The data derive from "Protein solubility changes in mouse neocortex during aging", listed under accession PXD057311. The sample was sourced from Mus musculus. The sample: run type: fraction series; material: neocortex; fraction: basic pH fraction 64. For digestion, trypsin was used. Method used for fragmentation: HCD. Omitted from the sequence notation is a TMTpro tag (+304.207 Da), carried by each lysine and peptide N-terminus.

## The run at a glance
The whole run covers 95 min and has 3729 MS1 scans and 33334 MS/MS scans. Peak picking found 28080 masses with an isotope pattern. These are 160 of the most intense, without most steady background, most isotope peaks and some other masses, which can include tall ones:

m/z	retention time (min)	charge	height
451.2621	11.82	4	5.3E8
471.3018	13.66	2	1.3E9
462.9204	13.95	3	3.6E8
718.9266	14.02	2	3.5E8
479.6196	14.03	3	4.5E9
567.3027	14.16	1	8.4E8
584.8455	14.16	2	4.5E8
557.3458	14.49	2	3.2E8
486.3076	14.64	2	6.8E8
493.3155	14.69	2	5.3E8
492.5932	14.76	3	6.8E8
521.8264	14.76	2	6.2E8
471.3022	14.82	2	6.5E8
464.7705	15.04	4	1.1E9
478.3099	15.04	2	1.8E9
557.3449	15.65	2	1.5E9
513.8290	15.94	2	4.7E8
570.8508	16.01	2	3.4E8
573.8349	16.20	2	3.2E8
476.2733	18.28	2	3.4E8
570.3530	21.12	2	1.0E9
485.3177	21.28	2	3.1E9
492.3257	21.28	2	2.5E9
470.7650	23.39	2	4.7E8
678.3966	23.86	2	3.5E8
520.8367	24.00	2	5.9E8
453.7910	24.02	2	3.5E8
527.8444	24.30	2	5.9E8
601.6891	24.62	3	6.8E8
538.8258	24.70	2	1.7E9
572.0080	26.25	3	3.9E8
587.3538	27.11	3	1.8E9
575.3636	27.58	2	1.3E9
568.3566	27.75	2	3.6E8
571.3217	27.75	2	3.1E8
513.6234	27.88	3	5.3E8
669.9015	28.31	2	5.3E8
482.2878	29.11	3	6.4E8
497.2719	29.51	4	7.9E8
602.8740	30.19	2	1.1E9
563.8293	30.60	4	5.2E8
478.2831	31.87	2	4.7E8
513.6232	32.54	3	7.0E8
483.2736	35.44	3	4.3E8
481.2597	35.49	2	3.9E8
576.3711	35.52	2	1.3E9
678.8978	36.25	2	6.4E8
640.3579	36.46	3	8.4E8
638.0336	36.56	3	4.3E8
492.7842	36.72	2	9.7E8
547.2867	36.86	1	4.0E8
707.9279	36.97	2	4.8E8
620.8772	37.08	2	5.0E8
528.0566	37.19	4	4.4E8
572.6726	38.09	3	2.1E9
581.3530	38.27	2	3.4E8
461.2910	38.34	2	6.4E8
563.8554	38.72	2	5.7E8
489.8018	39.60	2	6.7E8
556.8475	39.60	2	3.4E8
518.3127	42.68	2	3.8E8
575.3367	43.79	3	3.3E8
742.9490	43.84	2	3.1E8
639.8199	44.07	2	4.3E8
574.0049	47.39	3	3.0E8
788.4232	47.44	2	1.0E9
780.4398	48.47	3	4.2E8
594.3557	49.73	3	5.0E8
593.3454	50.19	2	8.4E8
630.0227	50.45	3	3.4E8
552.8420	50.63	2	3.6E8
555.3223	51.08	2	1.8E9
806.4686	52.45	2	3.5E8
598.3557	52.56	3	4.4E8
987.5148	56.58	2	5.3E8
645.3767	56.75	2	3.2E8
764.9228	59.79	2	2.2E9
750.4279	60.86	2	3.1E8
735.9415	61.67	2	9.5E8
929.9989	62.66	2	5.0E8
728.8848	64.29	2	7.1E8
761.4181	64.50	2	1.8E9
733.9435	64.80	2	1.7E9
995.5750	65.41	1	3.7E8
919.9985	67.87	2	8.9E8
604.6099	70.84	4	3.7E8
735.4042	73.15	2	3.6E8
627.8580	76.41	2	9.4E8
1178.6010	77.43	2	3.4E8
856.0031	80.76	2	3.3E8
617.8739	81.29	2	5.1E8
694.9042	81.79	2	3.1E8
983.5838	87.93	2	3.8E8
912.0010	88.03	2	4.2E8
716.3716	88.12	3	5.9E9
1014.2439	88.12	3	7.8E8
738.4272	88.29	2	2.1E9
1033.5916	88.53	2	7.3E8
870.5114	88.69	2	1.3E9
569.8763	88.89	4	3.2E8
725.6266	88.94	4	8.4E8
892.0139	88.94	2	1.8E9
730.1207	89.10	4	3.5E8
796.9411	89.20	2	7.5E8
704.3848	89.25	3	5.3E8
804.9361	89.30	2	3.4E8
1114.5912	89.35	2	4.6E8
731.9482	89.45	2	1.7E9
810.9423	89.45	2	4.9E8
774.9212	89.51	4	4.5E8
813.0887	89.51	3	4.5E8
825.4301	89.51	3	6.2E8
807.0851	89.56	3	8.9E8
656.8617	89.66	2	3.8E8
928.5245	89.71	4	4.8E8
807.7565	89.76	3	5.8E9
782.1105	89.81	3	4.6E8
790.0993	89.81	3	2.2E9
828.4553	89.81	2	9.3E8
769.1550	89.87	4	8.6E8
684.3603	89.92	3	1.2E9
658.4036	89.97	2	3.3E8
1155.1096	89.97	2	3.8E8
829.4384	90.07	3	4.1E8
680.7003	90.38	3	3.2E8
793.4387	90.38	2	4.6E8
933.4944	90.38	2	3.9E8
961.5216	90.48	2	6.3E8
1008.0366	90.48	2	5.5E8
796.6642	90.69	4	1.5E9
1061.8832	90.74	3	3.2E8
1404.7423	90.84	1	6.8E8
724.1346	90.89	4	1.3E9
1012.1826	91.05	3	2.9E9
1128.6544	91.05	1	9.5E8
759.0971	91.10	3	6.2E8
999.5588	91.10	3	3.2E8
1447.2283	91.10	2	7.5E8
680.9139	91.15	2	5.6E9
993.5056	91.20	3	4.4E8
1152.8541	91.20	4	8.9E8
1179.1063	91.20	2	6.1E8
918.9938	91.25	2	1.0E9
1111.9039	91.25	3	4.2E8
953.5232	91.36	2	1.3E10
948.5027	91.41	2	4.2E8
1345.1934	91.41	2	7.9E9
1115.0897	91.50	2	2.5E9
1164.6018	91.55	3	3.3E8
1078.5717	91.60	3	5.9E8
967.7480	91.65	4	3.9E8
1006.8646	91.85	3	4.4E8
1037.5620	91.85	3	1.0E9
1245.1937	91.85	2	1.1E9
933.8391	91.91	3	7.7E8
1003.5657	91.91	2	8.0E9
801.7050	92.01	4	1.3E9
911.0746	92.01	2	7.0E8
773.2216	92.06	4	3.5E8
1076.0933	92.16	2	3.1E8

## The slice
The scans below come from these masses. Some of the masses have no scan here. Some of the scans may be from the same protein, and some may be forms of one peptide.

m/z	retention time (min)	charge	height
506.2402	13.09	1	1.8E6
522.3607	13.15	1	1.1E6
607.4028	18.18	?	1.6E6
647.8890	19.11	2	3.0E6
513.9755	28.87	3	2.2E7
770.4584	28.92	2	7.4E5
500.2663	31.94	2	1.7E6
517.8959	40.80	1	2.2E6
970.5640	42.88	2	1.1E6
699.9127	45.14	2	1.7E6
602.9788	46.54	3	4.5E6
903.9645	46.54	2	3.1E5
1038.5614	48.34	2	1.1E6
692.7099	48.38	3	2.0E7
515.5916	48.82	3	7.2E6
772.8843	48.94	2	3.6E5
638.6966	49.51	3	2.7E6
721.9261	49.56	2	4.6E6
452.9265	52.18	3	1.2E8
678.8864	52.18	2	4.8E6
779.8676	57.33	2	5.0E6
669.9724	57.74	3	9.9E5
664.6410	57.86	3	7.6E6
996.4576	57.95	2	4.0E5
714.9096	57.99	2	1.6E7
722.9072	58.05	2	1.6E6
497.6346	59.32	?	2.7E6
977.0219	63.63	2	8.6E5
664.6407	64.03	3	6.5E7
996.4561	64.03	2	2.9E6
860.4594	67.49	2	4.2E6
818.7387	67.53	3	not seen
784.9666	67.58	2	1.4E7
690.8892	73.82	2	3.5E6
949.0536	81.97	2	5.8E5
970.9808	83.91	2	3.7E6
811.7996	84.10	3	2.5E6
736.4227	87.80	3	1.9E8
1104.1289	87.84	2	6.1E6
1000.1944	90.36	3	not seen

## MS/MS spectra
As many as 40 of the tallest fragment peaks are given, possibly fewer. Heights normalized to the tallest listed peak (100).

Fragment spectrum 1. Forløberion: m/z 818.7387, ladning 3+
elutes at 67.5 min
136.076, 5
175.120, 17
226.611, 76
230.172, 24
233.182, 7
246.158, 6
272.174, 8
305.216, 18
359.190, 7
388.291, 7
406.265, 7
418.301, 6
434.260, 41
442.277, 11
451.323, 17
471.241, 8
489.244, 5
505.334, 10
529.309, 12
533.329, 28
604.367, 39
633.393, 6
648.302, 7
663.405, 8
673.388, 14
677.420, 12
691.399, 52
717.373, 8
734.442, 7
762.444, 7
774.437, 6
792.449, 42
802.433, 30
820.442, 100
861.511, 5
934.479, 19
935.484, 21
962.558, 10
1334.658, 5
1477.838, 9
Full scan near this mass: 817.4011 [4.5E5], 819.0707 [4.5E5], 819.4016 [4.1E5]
Match: HSMGPGSYGDNIGGGQIYSPR
Assignment confidence: 0.90
Ions assigned:
136.08: imm Y
175.12: y1
272.17: y2
305.22: tag ion
359.19: b4(2+)
442.28: b1
529.31: b2
717.37: b4
802.43: y7-H2O
820.44: y7
934.48: y9
935.48: y9 13C

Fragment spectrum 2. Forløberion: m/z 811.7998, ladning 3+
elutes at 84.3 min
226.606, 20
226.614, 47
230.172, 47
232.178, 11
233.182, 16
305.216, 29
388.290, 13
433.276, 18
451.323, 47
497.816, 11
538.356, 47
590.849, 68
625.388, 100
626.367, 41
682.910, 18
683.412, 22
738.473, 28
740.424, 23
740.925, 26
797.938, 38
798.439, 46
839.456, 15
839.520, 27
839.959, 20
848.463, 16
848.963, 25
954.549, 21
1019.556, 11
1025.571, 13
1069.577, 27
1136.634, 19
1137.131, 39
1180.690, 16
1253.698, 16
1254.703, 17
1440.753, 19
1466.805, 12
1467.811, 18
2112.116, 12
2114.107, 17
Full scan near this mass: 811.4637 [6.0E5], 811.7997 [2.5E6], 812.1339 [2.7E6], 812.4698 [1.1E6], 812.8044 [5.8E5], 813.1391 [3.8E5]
Match: QKEADAIDDTLSSK
Assignment confidence: 0.99
Ions assigned:
305.22: tag ion
433.28: b1
451.32: y1
497.82: b3(2+)
538.36: y2
590.85: b5(2+)
625.39: y3
626.37: b6(2+)
682.91: b7(2+)
683.41: b7(2+) 13C
738.47: y4
740.42: b8(2+)
740.93: b8(2+) 13C
797.94: b9(2+)
798.44: b9(2+) 13C
839.46: b10-H2O(2+)
839.52: y5
839.96: b10-H2O(2+) 13C
848.46: b10(2+)
848.96: b10(2+) 13C
954.55: y6
1069.58: y7
1180.69: b5
1253.70: y9
1254.70: y9 13C

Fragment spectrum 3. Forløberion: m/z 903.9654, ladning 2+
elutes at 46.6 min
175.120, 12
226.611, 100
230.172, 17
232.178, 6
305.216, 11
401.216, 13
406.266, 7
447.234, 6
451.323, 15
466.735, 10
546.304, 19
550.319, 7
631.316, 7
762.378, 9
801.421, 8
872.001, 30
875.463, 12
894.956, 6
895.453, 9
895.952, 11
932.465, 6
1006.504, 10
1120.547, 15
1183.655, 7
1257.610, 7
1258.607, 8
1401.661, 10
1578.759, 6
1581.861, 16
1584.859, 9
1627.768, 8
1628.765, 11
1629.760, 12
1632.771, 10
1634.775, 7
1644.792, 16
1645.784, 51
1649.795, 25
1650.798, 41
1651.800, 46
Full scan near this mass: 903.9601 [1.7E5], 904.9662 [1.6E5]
Match: TGSHNMLSEVANSR
Assignment confidence: 0.99
Ions assigned:
175.12: y1
305.22: tag ion
406.27: b1
447.23: y4
546.30: y5
550.32: b3
631.32: b9(2+)
762.38: y7
801.42: b5
875.46: y8
894.96: prec-H2O(2+)
895.45: prec-NH3(2+)
895.95: prec-NH3(2+) 13C
932.47: b6
1006.50: y9
1120.55: y10
1257.61: y11
1258.61: y11 13C
1401.66: y13

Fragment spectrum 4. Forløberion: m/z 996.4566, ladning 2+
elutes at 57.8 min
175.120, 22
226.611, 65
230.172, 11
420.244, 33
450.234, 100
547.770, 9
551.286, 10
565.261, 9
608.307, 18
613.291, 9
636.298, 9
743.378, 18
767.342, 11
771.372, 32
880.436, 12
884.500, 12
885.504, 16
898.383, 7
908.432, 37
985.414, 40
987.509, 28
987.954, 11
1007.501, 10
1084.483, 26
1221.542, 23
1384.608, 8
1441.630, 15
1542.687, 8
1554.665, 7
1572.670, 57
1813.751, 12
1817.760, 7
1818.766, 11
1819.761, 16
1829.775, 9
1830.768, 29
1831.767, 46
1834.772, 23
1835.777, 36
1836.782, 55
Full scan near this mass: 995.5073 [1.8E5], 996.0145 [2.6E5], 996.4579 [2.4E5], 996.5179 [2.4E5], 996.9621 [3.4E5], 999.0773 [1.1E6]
Match: DMGYHVSMMADSTSR
Assignment confidence: 0.99
Ions assigned:
175.12: y1
420.24: b1
450.23: y4
547.77: b7(2+)
551.29: b2
565.26: y5
608.31: b3
613.29: b8(2+)
636.30: y6
743.38: a4
767.34: y7
771.37: b4
880.44: a5
898.38: y8
908.43: b5
985.41: y9
1007.50: b6
1084.48: y10
1221.54: y11
1384.61: y12
1441.63: y13
1542.69: b11
1554.67: y14-H2O
1572.67: y14

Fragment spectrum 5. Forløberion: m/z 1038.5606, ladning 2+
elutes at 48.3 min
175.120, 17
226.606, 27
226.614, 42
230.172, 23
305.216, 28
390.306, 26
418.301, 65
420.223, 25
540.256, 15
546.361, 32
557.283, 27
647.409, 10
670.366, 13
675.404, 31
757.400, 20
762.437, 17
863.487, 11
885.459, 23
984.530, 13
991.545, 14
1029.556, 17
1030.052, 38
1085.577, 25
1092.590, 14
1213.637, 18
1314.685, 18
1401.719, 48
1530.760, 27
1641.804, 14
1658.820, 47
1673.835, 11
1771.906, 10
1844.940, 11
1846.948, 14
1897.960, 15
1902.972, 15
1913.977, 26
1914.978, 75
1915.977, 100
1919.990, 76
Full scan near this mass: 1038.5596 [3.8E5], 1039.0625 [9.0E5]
Match: LQESTQTVQSLHGSTR
Assignment confidence: 0.99
Ions assigned:
175.12: y1
305.22: tag ion
390.31: a1
418.30: b1
420.22: y4
540.26: y5-NH3
546.36: b2
557.28: y5
647.41: a3
670.37: y6
675.40: b3
757.40: y7
762.44: b4
863.49: b5
885.46: y8
984.53: y9
991.55: b6
1029.56: prec-H2O(2+)
1030.05: prec-NH3(2+)
1085.58: y10
1092.59: b7
1213.64: y11
1314.69: y12
1401.72: y13
1530.76: y14
1641.80: y15-NH3
1658.82: y15

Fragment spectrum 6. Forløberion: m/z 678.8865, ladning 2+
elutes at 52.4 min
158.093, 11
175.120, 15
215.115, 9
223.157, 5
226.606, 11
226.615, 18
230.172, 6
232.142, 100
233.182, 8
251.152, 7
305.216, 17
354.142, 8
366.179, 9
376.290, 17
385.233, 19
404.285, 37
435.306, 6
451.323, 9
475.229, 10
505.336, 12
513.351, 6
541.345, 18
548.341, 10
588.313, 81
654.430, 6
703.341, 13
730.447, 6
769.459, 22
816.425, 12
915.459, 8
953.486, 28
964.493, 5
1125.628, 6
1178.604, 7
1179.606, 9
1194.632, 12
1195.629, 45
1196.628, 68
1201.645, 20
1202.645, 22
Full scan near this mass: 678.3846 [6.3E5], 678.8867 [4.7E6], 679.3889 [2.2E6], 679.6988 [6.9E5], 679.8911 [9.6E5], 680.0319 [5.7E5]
Match: VHIDIGADGR
Assignment confidence: 0.99
Ions assigned:
158.09: y1-NH3
175.12: y1
215.12: y2-NH3
223.16: int HI-CO
232.14: y2
251.15: int HI
305.22: tag ion
366.18: int HID
376.29: a1
404.29: b1
475.23: y5
513.35: a2
541.35: b2
588.31: y6
654.43: b3
703.34: y7
769.46: b4
816.43: y8
953.49: y9
1125.63: b8

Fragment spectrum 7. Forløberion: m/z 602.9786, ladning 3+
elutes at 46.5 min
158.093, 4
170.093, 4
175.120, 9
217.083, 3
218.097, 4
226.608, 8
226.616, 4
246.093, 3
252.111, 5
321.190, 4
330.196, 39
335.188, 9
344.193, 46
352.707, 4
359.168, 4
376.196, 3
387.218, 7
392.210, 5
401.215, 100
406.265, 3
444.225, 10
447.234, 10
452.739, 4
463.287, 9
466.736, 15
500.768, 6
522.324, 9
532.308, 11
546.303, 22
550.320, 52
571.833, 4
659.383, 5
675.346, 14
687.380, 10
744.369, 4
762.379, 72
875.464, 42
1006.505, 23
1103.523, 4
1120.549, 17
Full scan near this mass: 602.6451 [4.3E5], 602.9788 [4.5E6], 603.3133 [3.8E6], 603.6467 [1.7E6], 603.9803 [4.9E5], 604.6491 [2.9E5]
Same neutral mass as scan 3, at another charge and at about the same time. Recurring here: that scan's b3, y1, y4, y5, y7, y8, y9 and y10.
Match: TGSHNMLSEVANSR
Assignment confidence: 0.99
Ions assigned:
158.09: y1-NH3
175.12: y1
217.08: int SE
218.10: int NM-CO
246.09: int NM
252.11: int HN
335.19: b4-H2O(2+)
344.19: b4(2+)
359.17: y3-NH3
376.20: y3
392.21: b5-H2O(2+)
401.22: b5(2+)
406.27: b1
447.23: y4
463.29: b2
466.74: b6(2+)
522.32: a3
532.31: b3-H2O
546.30: y5
550.32: b3
659.38: a4
675.35: y6
687.38: b4
744.37: y7-H2O
762.38: y7
875.46: y8
1006.51: y9
1103.52: y10-NH3
1120.55: y10

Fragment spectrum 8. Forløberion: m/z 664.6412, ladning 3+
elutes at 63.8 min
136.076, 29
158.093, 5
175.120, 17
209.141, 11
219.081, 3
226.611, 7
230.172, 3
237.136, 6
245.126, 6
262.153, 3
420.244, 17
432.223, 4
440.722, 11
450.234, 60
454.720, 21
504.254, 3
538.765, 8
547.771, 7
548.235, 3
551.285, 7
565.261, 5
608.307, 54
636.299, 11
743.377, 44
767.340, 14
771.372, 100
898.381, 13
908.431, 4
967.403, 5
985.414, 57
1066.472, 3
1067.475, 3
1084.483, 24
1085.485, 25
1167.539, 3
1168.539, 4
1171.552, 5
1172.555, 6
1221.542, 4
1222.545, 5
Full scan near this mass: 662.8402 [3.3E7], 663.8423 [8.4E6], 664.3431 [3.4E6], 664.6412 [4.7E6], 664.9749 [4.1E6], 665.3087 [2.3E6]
The same neutral mass as scan 4, in a different charge state, but 6 min later. Recurring here: that scan's y4, y5, y6, y7, y8, y9, y10 and y11.
Match: DMGYHVSMMADSTSR
Assignment confidence: 0.99
Ions assigned:
136.08: imm Y
158.09: y1-NH3
175.12: y1
209.14: int HV-CO
219.08: int SM
237.14: int HV
245.13: y2-NH3
262.15: y2
420.24: b1
432.22: y4-H2O
450.23: y4
454.72: b5(2+)
504.25: b6(2+)
538.77: b7-H2O(2+)
547.77: b7(2+)
548.24: y5-NH3
551.29: b2
565.26: y5
608.31: b3
636.30: y6
743.38: a4
767.34: y7
771.37: b4
898.38: y8
908.43: b5
967.40: y9-H2O
985.41: y9
1066.47: y10-H2O
1067.48: y10-H2O 13C
1084.48: y10
1085.49: y10 13C
1221.54: y11
1222.55: y11 13C

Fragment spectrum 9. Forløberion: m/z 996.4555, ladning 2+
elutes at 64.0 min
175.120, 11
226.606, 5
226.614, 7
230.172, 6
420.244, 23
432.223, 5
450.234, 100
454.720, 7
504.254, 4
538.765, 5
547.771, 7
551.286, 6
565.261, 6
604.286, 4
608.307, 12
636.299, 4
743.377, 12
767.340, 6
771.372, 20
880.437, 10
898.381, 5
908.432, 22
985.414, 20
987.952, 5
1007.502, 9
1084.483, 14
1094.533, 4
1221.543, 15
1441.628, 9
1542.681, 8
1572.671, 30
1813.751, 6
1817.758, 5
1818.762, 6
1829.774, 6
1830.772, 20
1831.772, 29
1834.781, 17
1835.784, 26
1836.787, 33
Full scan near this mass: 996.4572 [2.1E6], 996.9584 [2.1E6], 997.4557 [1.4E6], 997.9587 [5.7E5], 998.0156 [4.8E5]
The same precursor as scan 4, but 6 min later. Recurring here: scan 4's y6, y7, y8, y9, y10, y11, y13 and y14.
Match: DMGYHVSMMADSTSR
Assignment confidence: 0.99
Ions assigned:
175.12: y1
420.24: b1
432.22: y4-H2O
450.23: y4
538.77: b7-H2O(2+)
547.77: b7(2+)
551.29: b2
565.26: y5
604.29: b8-H2O(2+)
608.31: b3
636.30: y6
743.38: a4
767.34: y7
771.37: b4
880.44: a5
898.38: y8
908.43: b5
985.41: y9
987.95: prec-NH3(2+)
1007.50: b6
1084.48: y10
1094.53: b7
1221.54: y11
1441.63: y13
1542.68: b11
1572.67: y14

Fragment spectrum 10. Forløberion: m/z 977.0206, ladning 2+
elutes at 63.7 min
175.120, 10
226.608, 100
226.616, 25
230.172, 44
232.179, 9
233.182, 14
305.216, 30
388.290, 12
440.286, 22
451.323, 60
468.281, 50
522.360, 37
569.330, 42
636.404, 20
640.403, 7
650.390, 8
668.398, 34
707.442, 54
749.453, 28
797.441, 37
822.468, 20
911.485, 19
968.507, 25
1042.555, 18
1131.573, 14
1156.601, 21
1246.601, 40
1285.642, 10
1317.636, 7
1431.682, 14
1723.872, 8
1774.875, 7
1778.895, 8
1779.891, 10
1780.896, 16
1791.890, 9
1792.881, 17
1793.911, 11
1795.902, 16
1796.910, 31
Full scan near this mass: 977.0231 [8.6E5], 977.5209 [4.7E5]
Match: YTVENGYDANAK
Assignment confidence: 0.99
Ions assigned:
305.22: tag ion
440.29: a1
451.32: y1
468.28: b1
522.36: y2
569.33: b2
636.40: y3
640.40: a3
650.39: b3-H2O
668.40: b3
707.44: y4
797.44: b4
822.47: y5
911.49: b5
968.51: b6
1042.56: y7
1131.57: b7
1156.60: y8
1246.60: b8
1285.64: y9
1317.64: b9
1431.68: b10

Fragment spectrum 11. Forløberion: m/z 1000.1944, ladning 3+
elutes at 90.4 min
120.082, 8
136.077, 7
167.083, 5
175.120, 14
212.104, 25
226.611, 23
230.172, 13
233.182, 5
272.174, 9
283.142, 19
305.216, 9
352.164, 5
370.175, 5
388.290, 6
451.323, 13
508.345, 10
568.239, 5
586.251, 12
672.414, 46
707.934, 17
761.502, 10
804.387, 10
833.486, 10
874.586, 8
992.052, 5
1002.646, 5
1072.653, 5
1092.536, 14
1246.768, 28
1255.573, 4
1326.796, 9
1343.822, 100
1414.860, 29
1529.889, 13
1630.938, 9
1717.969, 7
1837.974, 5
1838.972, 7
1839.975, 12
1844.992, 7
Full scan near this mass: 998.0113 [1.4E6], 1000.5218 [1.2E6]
Match: SHYADVDPENQNFLLESNLGK
Assignment confidence: 0.60
Ions assigned:
120.08: imm F
136.08: imm Y
305.22: tag ion
451.32: y1
508.35: y2
1092.54: b7

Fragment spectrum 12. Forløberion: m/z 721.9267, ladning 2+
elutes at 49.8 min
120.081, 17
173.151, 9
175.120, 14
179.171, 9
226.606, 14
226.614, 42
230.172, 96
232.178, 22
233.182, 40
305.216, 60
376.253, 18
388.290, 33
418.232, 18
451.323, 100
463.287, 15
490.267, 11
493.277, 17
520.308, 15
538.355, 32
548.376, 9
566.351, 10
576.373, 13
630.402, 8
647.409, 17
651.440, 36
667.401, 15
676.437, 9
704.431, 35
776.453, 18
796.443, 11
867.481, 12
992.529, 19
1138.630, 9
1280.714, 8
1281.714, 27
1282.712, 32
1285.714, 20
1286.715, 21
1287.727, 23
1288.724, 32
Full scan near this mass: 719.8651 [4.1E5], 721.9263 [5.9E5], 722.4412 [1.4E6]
Match: ASLAETDK
Assignment confidence: 0.99
Ions assigned:
305.22: tag ion
376.25: b1
451.32: y1
463.29: b2
548.38: a3
566.35: y2
576.37: b3
647.41: b4
667.40: y3
776.45: b5
796.44: y4
867.48: y5
992.53: b7

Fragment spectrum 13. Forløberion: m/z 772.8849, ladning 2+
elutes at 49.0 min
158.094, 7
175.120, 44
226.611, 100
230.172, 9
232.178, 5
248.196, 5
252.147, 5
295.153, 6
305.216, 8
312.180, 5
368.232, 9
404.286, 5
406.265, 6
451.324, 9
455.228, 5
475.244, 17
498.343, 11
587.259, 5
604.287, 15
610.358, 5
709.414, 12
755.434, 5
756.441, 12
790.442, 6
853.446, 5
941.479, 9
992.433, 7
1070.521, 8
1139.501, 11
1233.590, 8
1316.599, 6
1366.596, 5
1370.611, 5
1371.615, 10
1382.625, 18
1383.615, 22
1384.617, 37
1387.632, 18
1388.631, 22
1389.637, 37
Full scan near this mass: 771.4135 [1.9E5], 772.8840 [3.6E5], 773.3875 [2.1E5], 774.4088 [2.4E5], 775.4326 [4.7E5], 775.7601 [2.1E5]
Match: TFGMAEEYHR
Assignment confidence: 0.99
Ions assigned:
158.09: y1-NH3
175.12: y1
295.15: y2-NH3
305.22: tag ion
312.18: y2
406.27: b1
475.24: y3
587.26: y4-NH3
604.29: y4
610.36: b3
941.48: b6
992.43: y8
1070.52: b7
1139.50: y9
1233.59: b8

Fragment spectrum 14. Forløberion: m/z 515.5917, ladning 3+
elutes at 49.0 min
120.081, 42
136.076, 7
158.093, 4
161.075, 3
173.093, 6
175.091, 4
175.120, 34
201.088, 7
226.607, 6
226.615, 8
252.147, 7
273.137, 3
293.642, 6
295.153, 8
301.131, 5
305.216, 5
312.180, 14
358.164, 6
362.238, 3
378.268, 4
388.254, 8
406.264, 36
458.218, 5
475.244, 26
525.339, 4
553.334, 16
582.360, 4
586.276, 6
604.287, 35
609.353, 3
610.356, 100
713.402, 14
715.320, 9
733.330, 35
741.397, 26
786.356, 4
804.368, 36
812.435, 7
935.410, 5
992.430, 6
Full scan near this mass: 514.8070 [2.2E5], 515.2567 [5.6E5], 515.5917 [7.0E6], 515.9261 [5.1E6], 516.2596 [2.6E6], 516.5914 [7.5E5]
The same neutral mass as scan 13, at another charge and at about the same time. Recurring here: that scan's b1, b3, y1, y2, y3, y4 and y8.
Match: TFGMAEEYHR
Assignment confidence: 0.99
Ions assigned:
120.08: imm F
136.08: imm Y
158.09: y1-NH3
173.09: int AE-CO
175.12: y1
201.09: int AE
273.14: int YH-CO
293.64: y4-H2O(2+)
295.15: y2-NH3
301.13: int YH
305.22: tag ion
312.18: y2
358.16: y5-H2O(2+)
378.27: a1
406.26: b1
458.22: y3-NH3
475.24: y3
525.34: a2
553.33: b2
582.36: a3
586.28: y4-H2O
604.29: y4
610.36: b3
713.40: a4
715.32: y5-H2O
733.33: y5
741.40: b4
786.36: y6-H2O
804.37: y6
812.44: b5
935.41: y7
992.43: y8

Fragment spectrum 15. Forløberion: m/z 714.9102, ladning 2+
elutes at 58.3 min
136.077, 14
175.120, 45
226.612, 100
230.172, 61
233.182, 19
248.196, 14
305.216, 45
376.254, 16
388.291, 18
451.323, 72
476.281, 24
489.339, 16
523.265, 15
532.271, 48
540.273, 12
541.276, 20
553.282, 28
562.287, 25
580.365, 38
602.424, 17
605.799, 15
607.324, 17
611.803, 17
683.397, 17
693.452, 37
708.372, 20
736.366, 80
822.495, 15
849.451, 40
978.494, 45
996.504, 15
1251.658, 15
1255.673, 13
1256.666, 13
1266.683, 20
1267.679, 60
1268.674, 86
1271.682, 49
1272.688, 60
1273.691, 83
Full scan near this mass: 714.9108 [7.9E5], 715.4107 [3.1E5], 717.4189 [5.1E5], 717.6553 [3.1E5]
Match: GNMELEK
Assignment confidence: 0.99
Ions assigned:
305.22: tag ion
451.32: y1
476.28: b2
580.37: y2
607.32: b3
693.45: y3
708.37: a4
736.37: b4
822.50: y4
849.45: b5
978.49: b6

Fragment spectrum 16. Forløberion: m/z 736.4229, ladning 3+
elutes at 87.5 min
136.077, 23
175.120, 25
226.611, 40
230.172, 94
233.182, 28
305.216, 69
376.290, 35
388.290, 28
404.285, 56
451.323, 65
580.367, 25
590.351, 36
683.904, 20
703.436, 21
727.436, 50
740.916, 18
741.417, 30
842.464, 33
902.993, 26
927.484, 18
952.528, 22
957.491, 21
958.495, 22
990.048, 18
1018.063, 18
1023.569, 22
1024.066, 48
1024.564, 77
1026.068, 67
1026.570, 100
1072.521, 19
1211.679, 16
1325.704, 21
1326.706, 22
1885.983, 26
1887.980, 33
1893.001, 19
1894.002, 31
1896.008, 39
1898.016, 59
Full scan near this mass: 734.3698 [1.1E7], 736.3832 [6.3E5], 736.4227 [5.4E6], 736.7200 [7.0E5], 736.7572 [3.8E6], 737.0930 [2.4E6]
Match: VGELKDDDFEK
Assignment confidence: 0.99
Ions assigned:
305.22: tag ion
376.29: a1
404.29: b1
451.32: y1
580.37: y2
590.35: b3
703.44: b4
727.44: y3
740.92: b8(2+)
741.42: b8(2+) 13C
842.46: y4
957.49: y5
958.50: y5 13C
1072.52: y6

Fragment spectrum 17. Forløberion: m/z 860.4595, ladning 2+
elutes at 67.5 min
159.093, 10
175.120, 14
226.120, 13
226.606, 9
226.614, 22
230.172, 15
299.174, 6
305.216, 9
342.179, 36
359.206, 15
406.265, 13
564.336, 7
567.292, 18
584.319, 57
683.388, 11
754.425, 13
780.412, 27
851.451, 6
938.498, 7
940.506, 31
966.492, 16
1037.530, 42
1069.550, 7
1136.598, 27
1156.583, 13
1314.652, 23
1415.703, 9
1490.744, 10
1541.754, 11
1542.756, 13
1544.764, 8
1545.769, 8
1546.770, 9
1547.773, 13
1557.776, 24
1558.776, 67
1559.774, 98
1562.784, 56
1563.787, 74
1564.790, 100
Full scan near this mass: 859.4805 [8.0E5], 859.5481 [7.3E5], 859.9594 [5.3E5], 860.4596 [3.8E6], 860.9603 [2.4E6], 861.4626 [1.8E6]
Match: TGTSEWAVPQPSR
Assignment confidence: 0.99
Ions assigned:
159.09: imm W
175.12: y1
226.12: int PQ
305.22: tag ion
342.18: y3-NH3
359.21: y3
406.27: b1
564.34: b3
567.29: y5-NH3
584.32: y5
683.39: y6
754.43: y7
780.41: b5
851.45: prec-H2O(2+)
938.50: a6
940.51: y8
966.49: b6
1037.53: b7
1069.55: y9
1136.60: b8
1156.58: y10
1314.65: y12

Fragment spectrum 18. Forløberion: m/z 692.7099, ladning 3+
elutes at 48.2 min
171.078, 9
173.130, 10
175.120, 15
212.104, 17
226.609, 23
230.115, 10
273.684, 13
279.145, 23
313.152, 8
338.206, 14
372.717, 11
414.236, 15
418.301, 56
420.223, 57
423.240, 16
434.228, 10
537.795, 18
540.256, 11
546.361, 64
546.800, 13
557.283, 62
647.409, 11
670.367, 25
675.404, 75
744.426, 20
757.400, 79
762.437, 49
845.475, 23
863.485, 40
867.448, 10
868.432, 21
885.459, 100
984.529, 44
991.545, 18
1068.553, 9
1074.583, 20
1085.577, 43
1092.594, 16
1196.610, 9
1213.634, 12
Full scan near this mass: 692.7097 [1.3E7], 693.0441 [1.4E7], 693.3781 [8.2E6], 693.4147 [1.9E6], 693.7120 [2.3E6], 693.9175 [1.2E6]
Same neutral mass as scan 5, at another charge and at about the same time. Recurring here: scan 5's y4, y5, y6, y7, y8, y9, y10 and y11.
Match: LQESTQTVQSLHGSTR
Assignment confidence: 0.99
Ions assigned:
175.12: y1
212.10: int TQ-H2O
230.12: int TQ
279.15: y5(2+)
418.30: b1
420.22: y4
434.23: y8-H2O(2+)
540.26: y5-NH3
546.36: b2
557.28: y5
647.41: a3
670.37: y6
675.40: b3
744.43: b4-H2O
757.40: y7
762.44: b4
845.48: b5-H2O
863.49: b5
867.45: y8-H2O
868.43: y8-NH3
885.46: y8
984.53: y9
991.55: b6
1068.55: y10-NH3
1074.58: b7-H2O
1085.58: y10
1092.59: b7
1196.61: y11-NH3
1213.63: y11

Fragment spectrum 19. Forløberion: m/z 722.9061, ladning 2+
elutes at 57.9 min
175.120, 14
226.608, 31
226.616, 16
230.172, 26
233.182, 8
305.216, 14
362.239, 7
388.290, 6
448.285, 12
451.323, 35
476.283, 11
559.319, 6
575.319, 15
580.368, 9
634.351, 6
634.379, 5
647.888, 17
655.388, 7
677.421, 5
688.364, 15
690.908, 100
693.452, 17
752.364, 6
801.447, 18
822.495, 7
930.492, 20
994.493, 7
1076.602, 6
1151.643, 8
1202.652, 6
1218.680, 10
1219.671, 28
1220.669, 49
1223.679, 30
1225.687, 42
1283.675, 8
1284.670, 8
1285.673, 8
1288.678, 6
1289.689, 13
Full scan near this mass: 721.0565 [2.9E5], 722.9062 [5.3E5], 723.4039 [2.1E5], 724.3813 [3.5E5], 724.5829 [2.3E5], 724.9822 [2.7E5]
Compared with scan 15, the neutral mass is about 15.99 Da heavier. Recurring here: scan 15's b2, y1, y2, y3 and y4. Shifted by that mass: scan 15's b4 to 752.36, b6 to 994.49.
Match: GNM(ox)ELEK
Assignment confidence: 0.99
Ions assigned:
305.22: tag ion
362.24: b1
448.29: a2
451.32: y1
476.28: b2
559.32: b3-CH4SO
580.37: y2
688.36: b4-CH4SO
690.91: prec-CH4SO(2+)
693.45: y3
752.36: b4
801.45: b5-CH4SO
822.50: y4
930.49: b6-CH4SO
994.49: b6

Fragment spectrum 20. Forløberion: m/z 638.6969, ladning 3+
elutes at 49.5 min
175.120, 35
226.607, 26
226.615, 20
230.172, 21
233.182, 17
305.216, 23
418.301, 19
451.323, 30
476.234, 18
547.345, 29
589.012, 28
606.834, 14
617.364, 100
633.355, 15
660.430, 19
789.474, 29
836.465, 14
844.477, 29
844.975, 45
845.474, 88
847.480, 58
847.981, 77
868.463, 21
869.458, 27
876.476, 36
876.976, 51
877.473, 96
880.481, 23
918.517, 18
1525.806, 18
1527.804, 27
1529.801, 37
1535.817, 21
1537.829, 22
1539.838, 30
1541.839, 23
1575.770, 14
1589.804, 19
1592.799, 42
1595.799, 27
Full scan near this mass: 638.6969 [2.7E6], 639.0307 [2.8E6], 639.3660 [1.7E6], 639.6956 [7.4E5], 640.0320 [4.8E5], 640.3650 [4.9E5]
Match: LELEENQM(ox)KR
Assignment confidence: 0.90
Ions assigned:
175.12: y1
305.22: tag ion
418.30: b1
547.35: b2
617.36: prec-CH4SO(3+)
660.43: b3
789.47: b4
918.52: b5

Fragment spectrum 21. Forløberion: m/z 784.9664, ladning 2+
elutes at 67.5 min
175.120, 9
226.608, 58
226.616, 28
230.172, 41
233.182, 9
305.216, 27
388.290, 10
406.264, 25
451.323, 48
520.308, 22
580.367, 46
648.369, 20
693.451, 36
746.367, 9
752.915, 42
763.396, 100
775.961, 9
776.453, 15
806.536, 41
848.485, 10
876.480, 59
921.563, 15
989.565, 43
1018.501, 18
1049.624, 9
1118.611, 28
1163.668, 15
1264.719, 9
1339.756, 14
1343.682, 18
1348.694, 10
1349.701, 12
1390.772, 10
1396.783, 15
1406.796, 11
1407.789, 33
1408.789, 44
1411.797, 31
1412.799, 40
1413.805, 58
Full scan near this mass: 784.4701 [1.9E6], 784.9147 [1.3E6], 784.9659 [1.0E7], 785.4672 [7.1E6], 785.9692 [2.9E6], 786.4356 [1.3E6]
Match: TNQDLLEK
Assignment confidence: 0.99
Ions assigned:
305.22: tag ion
406.26: b1
451.32: y1
520.31: b2
580.37: y2
648.37: b3
693.45: y3
746.37: b4-NH3
763.40: b4
775.96: prec-H2O(2+)
776.45: prec-NH3(2+)
806.54: y4
848.49: a5
876.48: b5
921.56: y5
989.57: b6
1049.62: y6
1118.61: b7
1163.67: y7

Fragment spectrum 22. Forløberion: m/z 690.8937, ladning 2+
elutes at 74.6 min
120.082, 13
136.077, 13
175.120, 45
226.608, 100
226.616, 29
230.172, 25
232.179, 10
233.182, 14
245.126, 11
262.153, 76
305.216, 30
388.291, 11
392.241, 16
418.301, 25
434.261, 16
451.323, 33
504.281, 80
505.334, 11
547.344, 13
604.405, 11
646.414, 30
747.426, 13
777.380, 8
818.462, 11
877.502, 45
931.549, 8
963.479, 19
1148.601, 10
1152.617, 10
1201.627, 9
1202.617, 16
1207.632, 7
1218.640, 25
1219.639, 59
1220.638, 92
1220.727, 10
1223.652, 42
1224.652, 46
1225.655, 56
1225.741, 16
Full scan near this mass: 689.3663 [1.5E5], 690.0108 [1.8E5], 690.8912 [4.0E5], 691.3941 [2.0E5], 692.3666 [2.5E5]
Match: LSVSADLESR
Assignment confidence: 0.99
Ions assigned:
175.12: y1
245.13: y2-NH3
262.15: y2
305.22: tag ion
418.30: b1
504.28: y4
505.33: b2
604.41: b3
777.38: y7
877.50: b6
963.48: y9

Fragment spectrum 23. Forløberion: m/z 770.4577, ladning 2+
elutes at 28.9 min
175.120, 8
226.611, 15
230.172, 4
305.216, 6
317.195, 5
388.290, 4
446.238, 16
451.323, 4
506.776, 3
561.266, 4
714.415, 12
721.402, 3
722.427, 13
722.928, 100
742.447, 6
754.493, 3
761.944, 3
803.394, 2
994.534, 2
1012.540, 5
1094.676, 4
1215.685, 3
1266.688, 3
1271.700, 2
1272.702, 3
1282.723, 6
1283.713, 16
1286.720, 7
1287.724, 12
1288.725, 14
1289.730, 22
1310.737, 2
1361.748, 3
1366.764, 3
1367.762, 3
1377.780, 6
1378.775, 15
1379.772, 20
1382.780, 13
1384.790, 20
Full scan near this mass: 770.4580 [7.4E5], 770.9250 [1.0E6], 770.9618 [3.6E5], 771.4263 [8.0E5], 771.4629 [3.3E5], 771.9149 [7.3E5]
Match: KLEDEAAR
Assignment confidence: 0.90
Ions assigned:
175.12: y1
305.22: tag ion
317.20: y3
446.24: y4
561.27: y5
761.94: prec-NH3(2+)
803.39: y7
1094.68: b4

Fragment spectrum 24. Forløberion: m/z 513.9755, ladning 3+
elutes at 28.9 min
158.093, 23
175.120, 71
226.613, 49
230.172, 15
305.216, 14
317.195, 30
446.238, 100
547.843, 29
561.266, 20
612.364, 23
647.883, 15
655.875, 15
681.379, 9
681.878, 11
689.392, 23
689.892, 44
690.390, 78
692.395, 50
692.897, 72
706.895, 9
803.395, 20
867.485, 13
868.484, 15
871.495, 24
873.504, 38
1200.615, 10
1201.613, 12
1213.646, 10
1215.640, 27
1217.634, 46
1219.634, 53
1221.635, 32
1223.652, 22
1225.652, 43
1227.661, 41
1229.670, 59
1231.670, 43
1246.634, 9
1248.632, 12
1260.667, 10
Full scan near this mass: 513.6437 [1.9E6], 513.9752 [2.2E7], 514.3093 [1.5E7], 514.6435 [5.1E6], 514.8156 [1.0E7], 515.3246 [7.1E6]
Same neutral mass as scan 23, at another charge and at about the same time. Recurring here: scan 23's y1, y3, y4, y5 and y7.
Match: KLEDEAAR
Assignment confidence: 0.99
Ions assigned:
158.09: y1-NH3
175.12: y1
305.22: tag ion
317.20: y3
446.24: y4
547.84: b4(2+)
561.27: y5
612.36: b5(2+)
647.88: b6(2+)
803.40: y7

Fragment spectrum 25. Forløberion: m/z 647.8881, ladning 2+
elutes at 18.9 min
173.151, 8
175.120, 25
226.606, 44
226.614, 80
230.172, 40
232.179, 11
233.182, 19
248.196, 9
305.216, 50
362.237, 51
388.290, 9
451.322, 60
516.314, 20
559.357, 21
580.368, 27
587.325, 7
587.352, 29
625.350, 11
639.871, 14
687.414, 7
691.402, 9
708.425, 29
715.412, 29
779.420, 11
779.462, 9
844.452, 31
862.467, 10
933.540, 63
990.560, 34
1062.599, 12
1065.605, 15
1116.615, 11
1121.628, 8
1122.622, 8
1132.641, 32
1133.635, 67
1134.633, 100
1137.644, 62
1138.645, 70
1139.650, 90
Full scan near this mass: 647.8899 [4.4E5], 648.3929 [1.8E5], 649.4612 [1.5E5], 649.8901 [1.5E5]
Match: GPGAQEK
Assignment confidence: 0.99
Ions assigned:
305.22: tag ion
362.24: b1
451.32: y1
516.31: b3
559.36: a4
580.37: y2
587.35: b4
687.41: a5
691.40: y3-NH3
708.43: y3
715.41: b5
779.46: y4
844.45: b6
933.54: y6

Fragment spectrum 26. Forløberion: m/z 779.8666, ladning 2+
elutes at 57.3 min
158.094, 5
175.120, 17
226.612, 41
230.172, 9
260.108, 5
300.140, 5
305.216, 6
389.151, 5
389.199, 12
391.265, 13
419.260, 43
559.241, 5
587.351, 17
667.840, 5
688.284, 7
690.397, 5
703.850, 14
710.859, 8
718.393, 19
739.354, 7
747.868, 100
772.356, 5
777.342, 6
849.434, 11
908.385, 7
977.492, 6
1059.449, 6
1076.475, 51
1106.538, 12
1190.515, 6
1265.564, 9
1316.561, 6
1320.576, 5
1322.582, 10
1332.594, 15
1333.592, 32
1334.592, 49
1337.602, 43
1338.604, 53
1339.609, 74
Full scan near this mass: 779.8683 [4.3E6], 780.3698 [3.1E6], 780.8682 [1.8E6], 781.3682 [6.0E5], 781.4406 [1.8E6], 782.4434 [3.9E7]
Match: NPAMMQEM(ox)MR
Assignment confidence: 0.50
Alternative assignments: NPAMMQEMM(ox)R, 0.50
Same sequence; the site is what is uncertain.
Ions assigned, taking the likeliest candidate:
158.09: y1-NH3
175.12: y1
305.22: tag ion
389.20: y3-CH4SO
391.27: a1
419.26: b1
587.35: b3
690.40: a4
718.39: b4
747.87: prec-CH4SO(2+)
777.34: y6-CH4SO
849.43: b5
908.39: y7-CH4SO
977.49: b6
1076.48: y9-CH4SO
1106.54: b7

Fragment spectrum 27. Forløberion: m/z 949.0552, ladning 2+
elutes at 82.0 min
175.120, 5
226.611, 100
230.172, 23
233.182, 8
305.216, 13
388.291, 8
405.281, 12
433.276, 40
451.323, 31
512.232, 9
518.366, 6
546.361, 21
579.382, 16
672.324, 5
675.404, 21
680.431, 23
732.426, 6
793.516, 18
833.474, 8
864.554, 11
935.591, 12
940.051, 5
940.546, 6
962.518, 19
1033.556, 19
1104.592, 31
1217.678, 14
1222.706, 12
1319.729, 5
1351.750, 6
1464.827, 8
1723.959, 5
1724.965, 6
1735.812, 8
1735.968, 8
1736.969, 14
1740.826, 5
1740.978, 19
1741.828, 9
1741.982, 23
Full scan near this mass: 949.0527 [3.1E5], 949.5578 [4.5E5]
Match: QIEGTEAALTQK
Assignment confidence: 0.99
Ions assigned:
305.22: tag ion
405.28: a1
433.28: b1
451.32: y1
518.37: a2
546.36: b2
579.38: y2
675.40: b3
680.43: y3
732.43: b4
793.52: y4
833.47: b5
864.55: y5
935.59: y6
940.05: prec-H2O(2+)
940.55: prec-NH3(2+)
962.52: b6
1033.56: b7
1104.59: b8
1217.68: b9
1222.71: y9
1351.75: y10
1464.83: y11

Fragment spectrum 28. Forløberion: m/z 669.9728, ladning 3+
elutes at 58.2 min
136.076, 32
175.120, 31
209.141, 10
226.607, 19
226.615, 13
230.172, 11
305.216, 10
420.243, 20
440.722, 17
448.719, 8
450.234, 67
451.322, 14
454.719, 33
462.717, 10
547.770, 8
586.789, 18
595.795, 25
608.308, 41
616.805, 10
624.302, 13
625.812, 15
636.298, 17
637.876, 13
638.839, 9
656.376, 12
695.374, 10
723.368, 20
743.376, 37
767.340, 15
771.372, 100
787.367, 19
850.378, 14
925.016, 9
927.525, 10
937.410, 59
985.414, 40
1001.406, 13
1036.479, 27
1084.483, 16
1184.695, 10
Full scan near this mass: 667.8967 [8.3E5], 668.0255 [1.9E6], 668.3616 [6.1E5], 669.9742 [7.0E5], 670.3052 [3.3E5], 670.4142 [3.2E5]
Compared with scan 8, the neutral mass is about 15.99 Da heavier. Recurring here: scan 8's b1, y1, y4, y6, y7, y9 and y10. Shifted by that mass, divided by the ion's charge: scan 8's b3 to 624.30, b4 to 787.37, b5(2+) to 462.72.
Match: DM(ox)GYHVSMMADSTSR
Assignment confidence: 0.50
Alternative assignments: DMGYHVSM(ox)MADSTSR, 0.45
Same sequence; the site is what is uncertain.
Ions assigned, taking the likeliest candidate:
136.08: imm Y
175.12: y1
305.22: tag ion
420.24: b1
450.23: y4
462.72: b5(2+)
624.30: b3
636.30: y6
723.37: b4-CH4SO
767.34: y7
787.37: b4
985.41: y9
1084.48: y10

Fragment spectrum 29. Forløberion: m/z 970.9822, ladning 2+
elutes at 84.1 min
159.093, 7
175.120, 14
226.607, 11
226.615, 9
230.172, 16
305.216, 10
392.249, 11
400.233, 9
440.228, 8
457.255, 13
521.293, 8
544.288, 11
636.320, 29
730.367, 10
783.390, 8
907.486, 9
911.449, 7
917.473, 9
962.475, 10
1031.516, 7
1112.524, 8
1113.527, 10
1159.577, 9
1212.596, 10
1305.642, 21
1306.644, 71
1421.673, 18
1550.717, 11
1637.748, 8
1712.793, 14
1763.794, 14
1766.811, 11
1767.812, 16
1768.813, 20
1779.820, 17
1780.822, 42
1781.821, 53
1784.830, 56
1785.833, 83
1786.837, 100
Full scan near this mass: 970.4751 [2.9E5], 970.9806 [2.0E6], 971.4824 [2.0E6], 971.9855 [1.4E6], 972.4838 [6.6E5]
Match: SEDFQNSVWSGPAGR
Assignment confidence: 0.99
Ions assigned:
159.09: imm W
175.12: y1
305.22: tag ion
392.25: b1
400.23: y4
440.23: y5-NH3
457.26: y5
521.29: b2
544.29: y6
636.32: b3
730.37: y7
783.39: b4
911.45: b5
962.48: prec-NH3(2+)
1112.52: b7
1113.53: b7 13C
1305.64: y12

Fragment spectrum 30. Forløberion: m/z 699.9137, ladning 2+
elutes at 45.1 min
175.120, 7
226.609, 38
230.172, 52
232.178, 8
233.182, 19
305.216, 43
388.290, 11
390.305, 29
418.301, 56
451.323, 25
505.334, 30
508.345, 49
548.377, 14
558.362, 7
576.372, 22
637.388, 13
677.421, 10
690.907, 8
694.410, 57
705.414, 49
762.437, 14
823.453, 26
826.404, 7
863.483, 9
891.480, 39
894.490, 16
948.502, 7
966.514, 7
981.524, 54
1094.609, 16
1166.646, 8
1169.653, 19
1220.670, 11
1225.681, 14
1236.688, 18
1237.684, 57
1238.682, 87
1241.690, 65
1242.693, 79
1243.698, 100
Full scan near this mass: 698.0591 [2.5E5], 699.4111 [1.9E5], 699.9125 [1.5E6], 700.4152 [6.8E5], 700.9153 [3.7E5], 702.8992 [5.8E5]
Match: LSAEGEGK
Assignment confidence: 0.99
Ions assigned:
305.22: tag ion
390.31: a1
418.30: b1
451.32: y1
505.33: b2
508.35: y2
548.38: a3
558.36: b3-H2O
576.37: b3
637.39: y3
677.42: a4
690.91: prec-H2O(2+)
694.41: y4
705.41: b4
762.44: b5
823.45: y5
863.48: a6
891.48: b6
894.49: y6
948.50: b7
981.52: y7

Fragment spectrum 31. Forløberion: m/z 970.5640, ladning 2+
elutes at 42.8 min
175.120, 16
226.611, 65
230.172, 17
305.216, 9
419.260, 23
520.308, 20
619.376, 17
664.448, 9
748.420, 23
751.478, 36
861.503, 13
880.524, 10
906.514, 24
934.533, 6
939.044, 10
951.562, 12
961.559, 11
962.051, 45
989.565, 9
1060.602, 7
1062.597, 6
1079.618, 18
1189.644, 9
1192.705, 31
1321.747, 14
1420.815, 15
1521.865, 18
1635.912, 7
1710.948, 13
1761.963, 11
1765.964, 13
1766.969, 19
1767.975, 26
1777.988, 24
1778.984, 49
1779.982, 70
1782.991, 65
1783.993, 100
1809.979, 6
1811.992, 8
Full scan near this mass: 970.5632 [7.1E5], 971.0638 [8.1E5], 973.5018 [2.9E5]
Match: NTVELQAESGKR
Assignment confidence: 0.99
Ions assigned:
175.12: y1
305.22: tag ion
419.26: b1
520.31: b2
619.38: b3
664.45: y3
748.42: b4
751.48: y4
861.50: b5
880.52: y5
934.53: y6-NH3
951.56: y6
961.56: prec-H2O(2+)
962.05: prec-NH3(2+)
989.57: b6
1060.60: b7
1062.60: y7-NH3
1079.62: y7
1189.64: b8
1192.71: y8
1321.75: y9
1420.82: y10
1521.87: y11

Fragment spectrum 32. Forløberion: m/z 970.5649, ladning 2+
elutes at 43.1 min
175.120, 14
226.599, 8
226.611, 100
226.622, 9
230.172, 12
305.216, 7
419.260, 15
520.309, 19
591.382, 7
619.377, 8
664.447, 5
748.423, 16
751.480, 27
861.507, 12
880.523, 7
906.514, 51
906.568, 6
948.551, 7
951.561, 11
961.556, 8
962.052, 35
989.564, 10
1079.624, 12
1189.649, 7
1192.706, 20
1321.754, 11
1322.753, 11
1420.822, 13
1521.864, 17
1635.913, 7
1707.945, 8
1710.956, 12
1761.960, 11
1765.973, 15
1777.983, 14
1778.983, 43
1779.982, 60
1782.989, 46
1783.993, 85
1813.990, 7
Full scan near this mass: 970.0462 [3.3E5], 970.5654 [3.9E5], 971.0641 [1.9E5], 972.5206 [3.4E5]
The same precursor as scan 31 and at about the same time. Shared peaks include that scan's y4, y5, y6, y7, y8, y9, y10 and y11.
Match: NTVELQAESGKR
Assignment confidence: 0.99
Ions assigned:
175.12: y1
305.22: tag ion
419.26: b1
520.31: b2
591.38: a3
619.38: b3
664.45: y3
748.42: b4
751.48: y4
861.51: b5
880.52: y5
951.56: y6
961.56: prec-H2O(2+)
962.05: prec-NH3(2+)
989.56: b6
1079.62: y7
1189.65: b8
1192.71: y8
1321.75: y9
1322.75: y9 13C
1420.82: y10
1521.86: y11

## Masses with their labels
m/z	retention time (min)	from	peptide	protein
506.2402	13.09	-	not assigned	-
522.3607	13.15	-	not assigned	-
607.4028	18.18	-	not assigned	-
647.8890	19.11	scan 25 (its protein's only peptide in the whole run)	GPGAQEK	Kcnb1 (rests on one peptide)
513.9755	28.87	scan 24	KLEDEAAR	Itsn2
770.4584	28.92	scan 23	KLEDEAAR	Itsn2
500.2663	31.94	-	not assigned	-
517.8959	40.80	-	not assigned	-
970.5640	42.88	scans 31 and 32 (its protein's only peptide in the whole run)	NTVELQAESGKR	Ppm1g (rests on one peptide)
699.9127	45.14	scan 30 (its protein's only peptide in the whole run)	LSAEGEGK	Abca8b (rests on one peptide)
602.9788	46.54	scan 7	TGSHNMLSEVANSR	Ppp1r12b
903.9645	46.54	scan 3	TGSHNMLSEVANSR	Ppp1r12b
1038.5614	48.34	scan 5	LQESTQTVQSLHGSTR	Cdc42bpb
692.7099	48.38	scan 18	LQESTQTVQSLHGSTR	Cdc42bpb
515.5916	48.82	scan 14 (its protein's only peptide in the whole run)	TFGMAEEYHR	Nup93 (rests on one peptide)
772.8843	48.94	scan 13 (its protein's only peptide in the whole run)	TFGMAEEYHR	Nup93 (rests on one peptide)
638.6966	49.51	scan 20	LELEENQM(ox)KR	Abcf2
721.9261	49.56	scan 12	ASLAETDK	Atp6v1a
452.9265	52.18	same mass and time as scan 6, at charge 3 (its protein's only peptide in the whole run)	VHIDIGADGR	Hnrnph3 (rests on one peptide)
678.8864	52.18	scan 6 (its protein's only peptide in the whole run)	VHIDIGADGR	Hnrnph3 (rests on one peptide)
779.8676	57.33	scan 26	NPAMMQEM(ox)MR (site uncertain)	Ubqln4 (or a close relative)
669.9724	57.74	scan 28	DM(ox)GYHVSMMADSTSR (site uncertain)	Atp6v1a
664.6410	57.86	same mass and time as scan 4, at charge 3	DMGYHVSMMADSTSR	Atp6v1a
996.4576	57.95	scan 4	DMGYHVSMMADSTSR	Atp6v1a
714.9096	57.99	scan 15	GNMELEK	Itsn2
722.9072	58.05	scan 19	GNM(ox)ELEK	Itsn2
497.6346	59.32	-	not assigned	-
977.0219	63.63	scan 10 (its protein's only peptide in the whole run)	YTVENGYDANAK	Pold1 (rests on one peptide)
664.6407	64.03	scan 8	DMGYHVSMMADSTSR	Atp6v1a
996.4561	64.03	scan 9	DMGYHVSMMADSTSR	Atp6v1a
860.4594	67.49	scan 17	TGTSEWAVPQPSR	Itsn2
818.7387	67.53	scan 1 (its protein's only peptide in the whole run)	HSMGPGSYGDNIGGGQIYSPR	Pbx2 (rests on one peptide)
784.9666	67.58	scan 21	TNQDLLEK	Jakmip1
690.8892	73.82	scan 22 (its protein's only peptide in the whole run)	LSVSADLESR	Abcf3 (rests on one peptide)
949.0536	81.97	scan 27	QIEGTEAALTQK	Jakmip1
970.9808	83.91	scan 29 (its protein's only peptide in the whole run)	SEDFQNSVWSGPAGR	Efl1 (rests on one peptide)
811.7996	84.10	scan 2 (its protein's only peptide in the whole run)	QKEADAIDDTLSSK	Daam1 (rests on one peptide)
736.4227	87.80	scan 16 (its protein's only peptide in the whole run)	VGELKDDDFEK	Map2k1 (rests on one peptide)
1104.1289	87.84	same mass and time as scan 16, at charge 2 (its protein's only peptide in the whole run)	VGELKDDDFEK	Map2k1 (rests on one peptide)
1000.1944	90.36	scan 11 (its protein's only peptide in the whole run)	SHYADVDPENQNFLLESNLGK (uncertain)	Slc38a2, if the peptide is right (rests on one peptide)

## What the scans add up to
- Scans 4, 8, 9, 12 and 28: 2 peptides of V-type proton ATPase catalytic subunit A (Atp6v1a, P50516). These scans cover residues 339-353 and 499-506 of its 617 residues.
- Scans 15, 17, 19, 23 and 24: 3 peptides of Intersectin-2 (Itsn2, Q9Z0R6). These scans cover residues 234-246, 375-381 and 661-668 of its 1659 residues.
- Scans 21 and 27: 2 peptides of Janus kinase and microtubule interacting protein 1 (Jakmip1, D3Z4U5). These scans cover residues 562-569 and 680-691 of its 831 residues.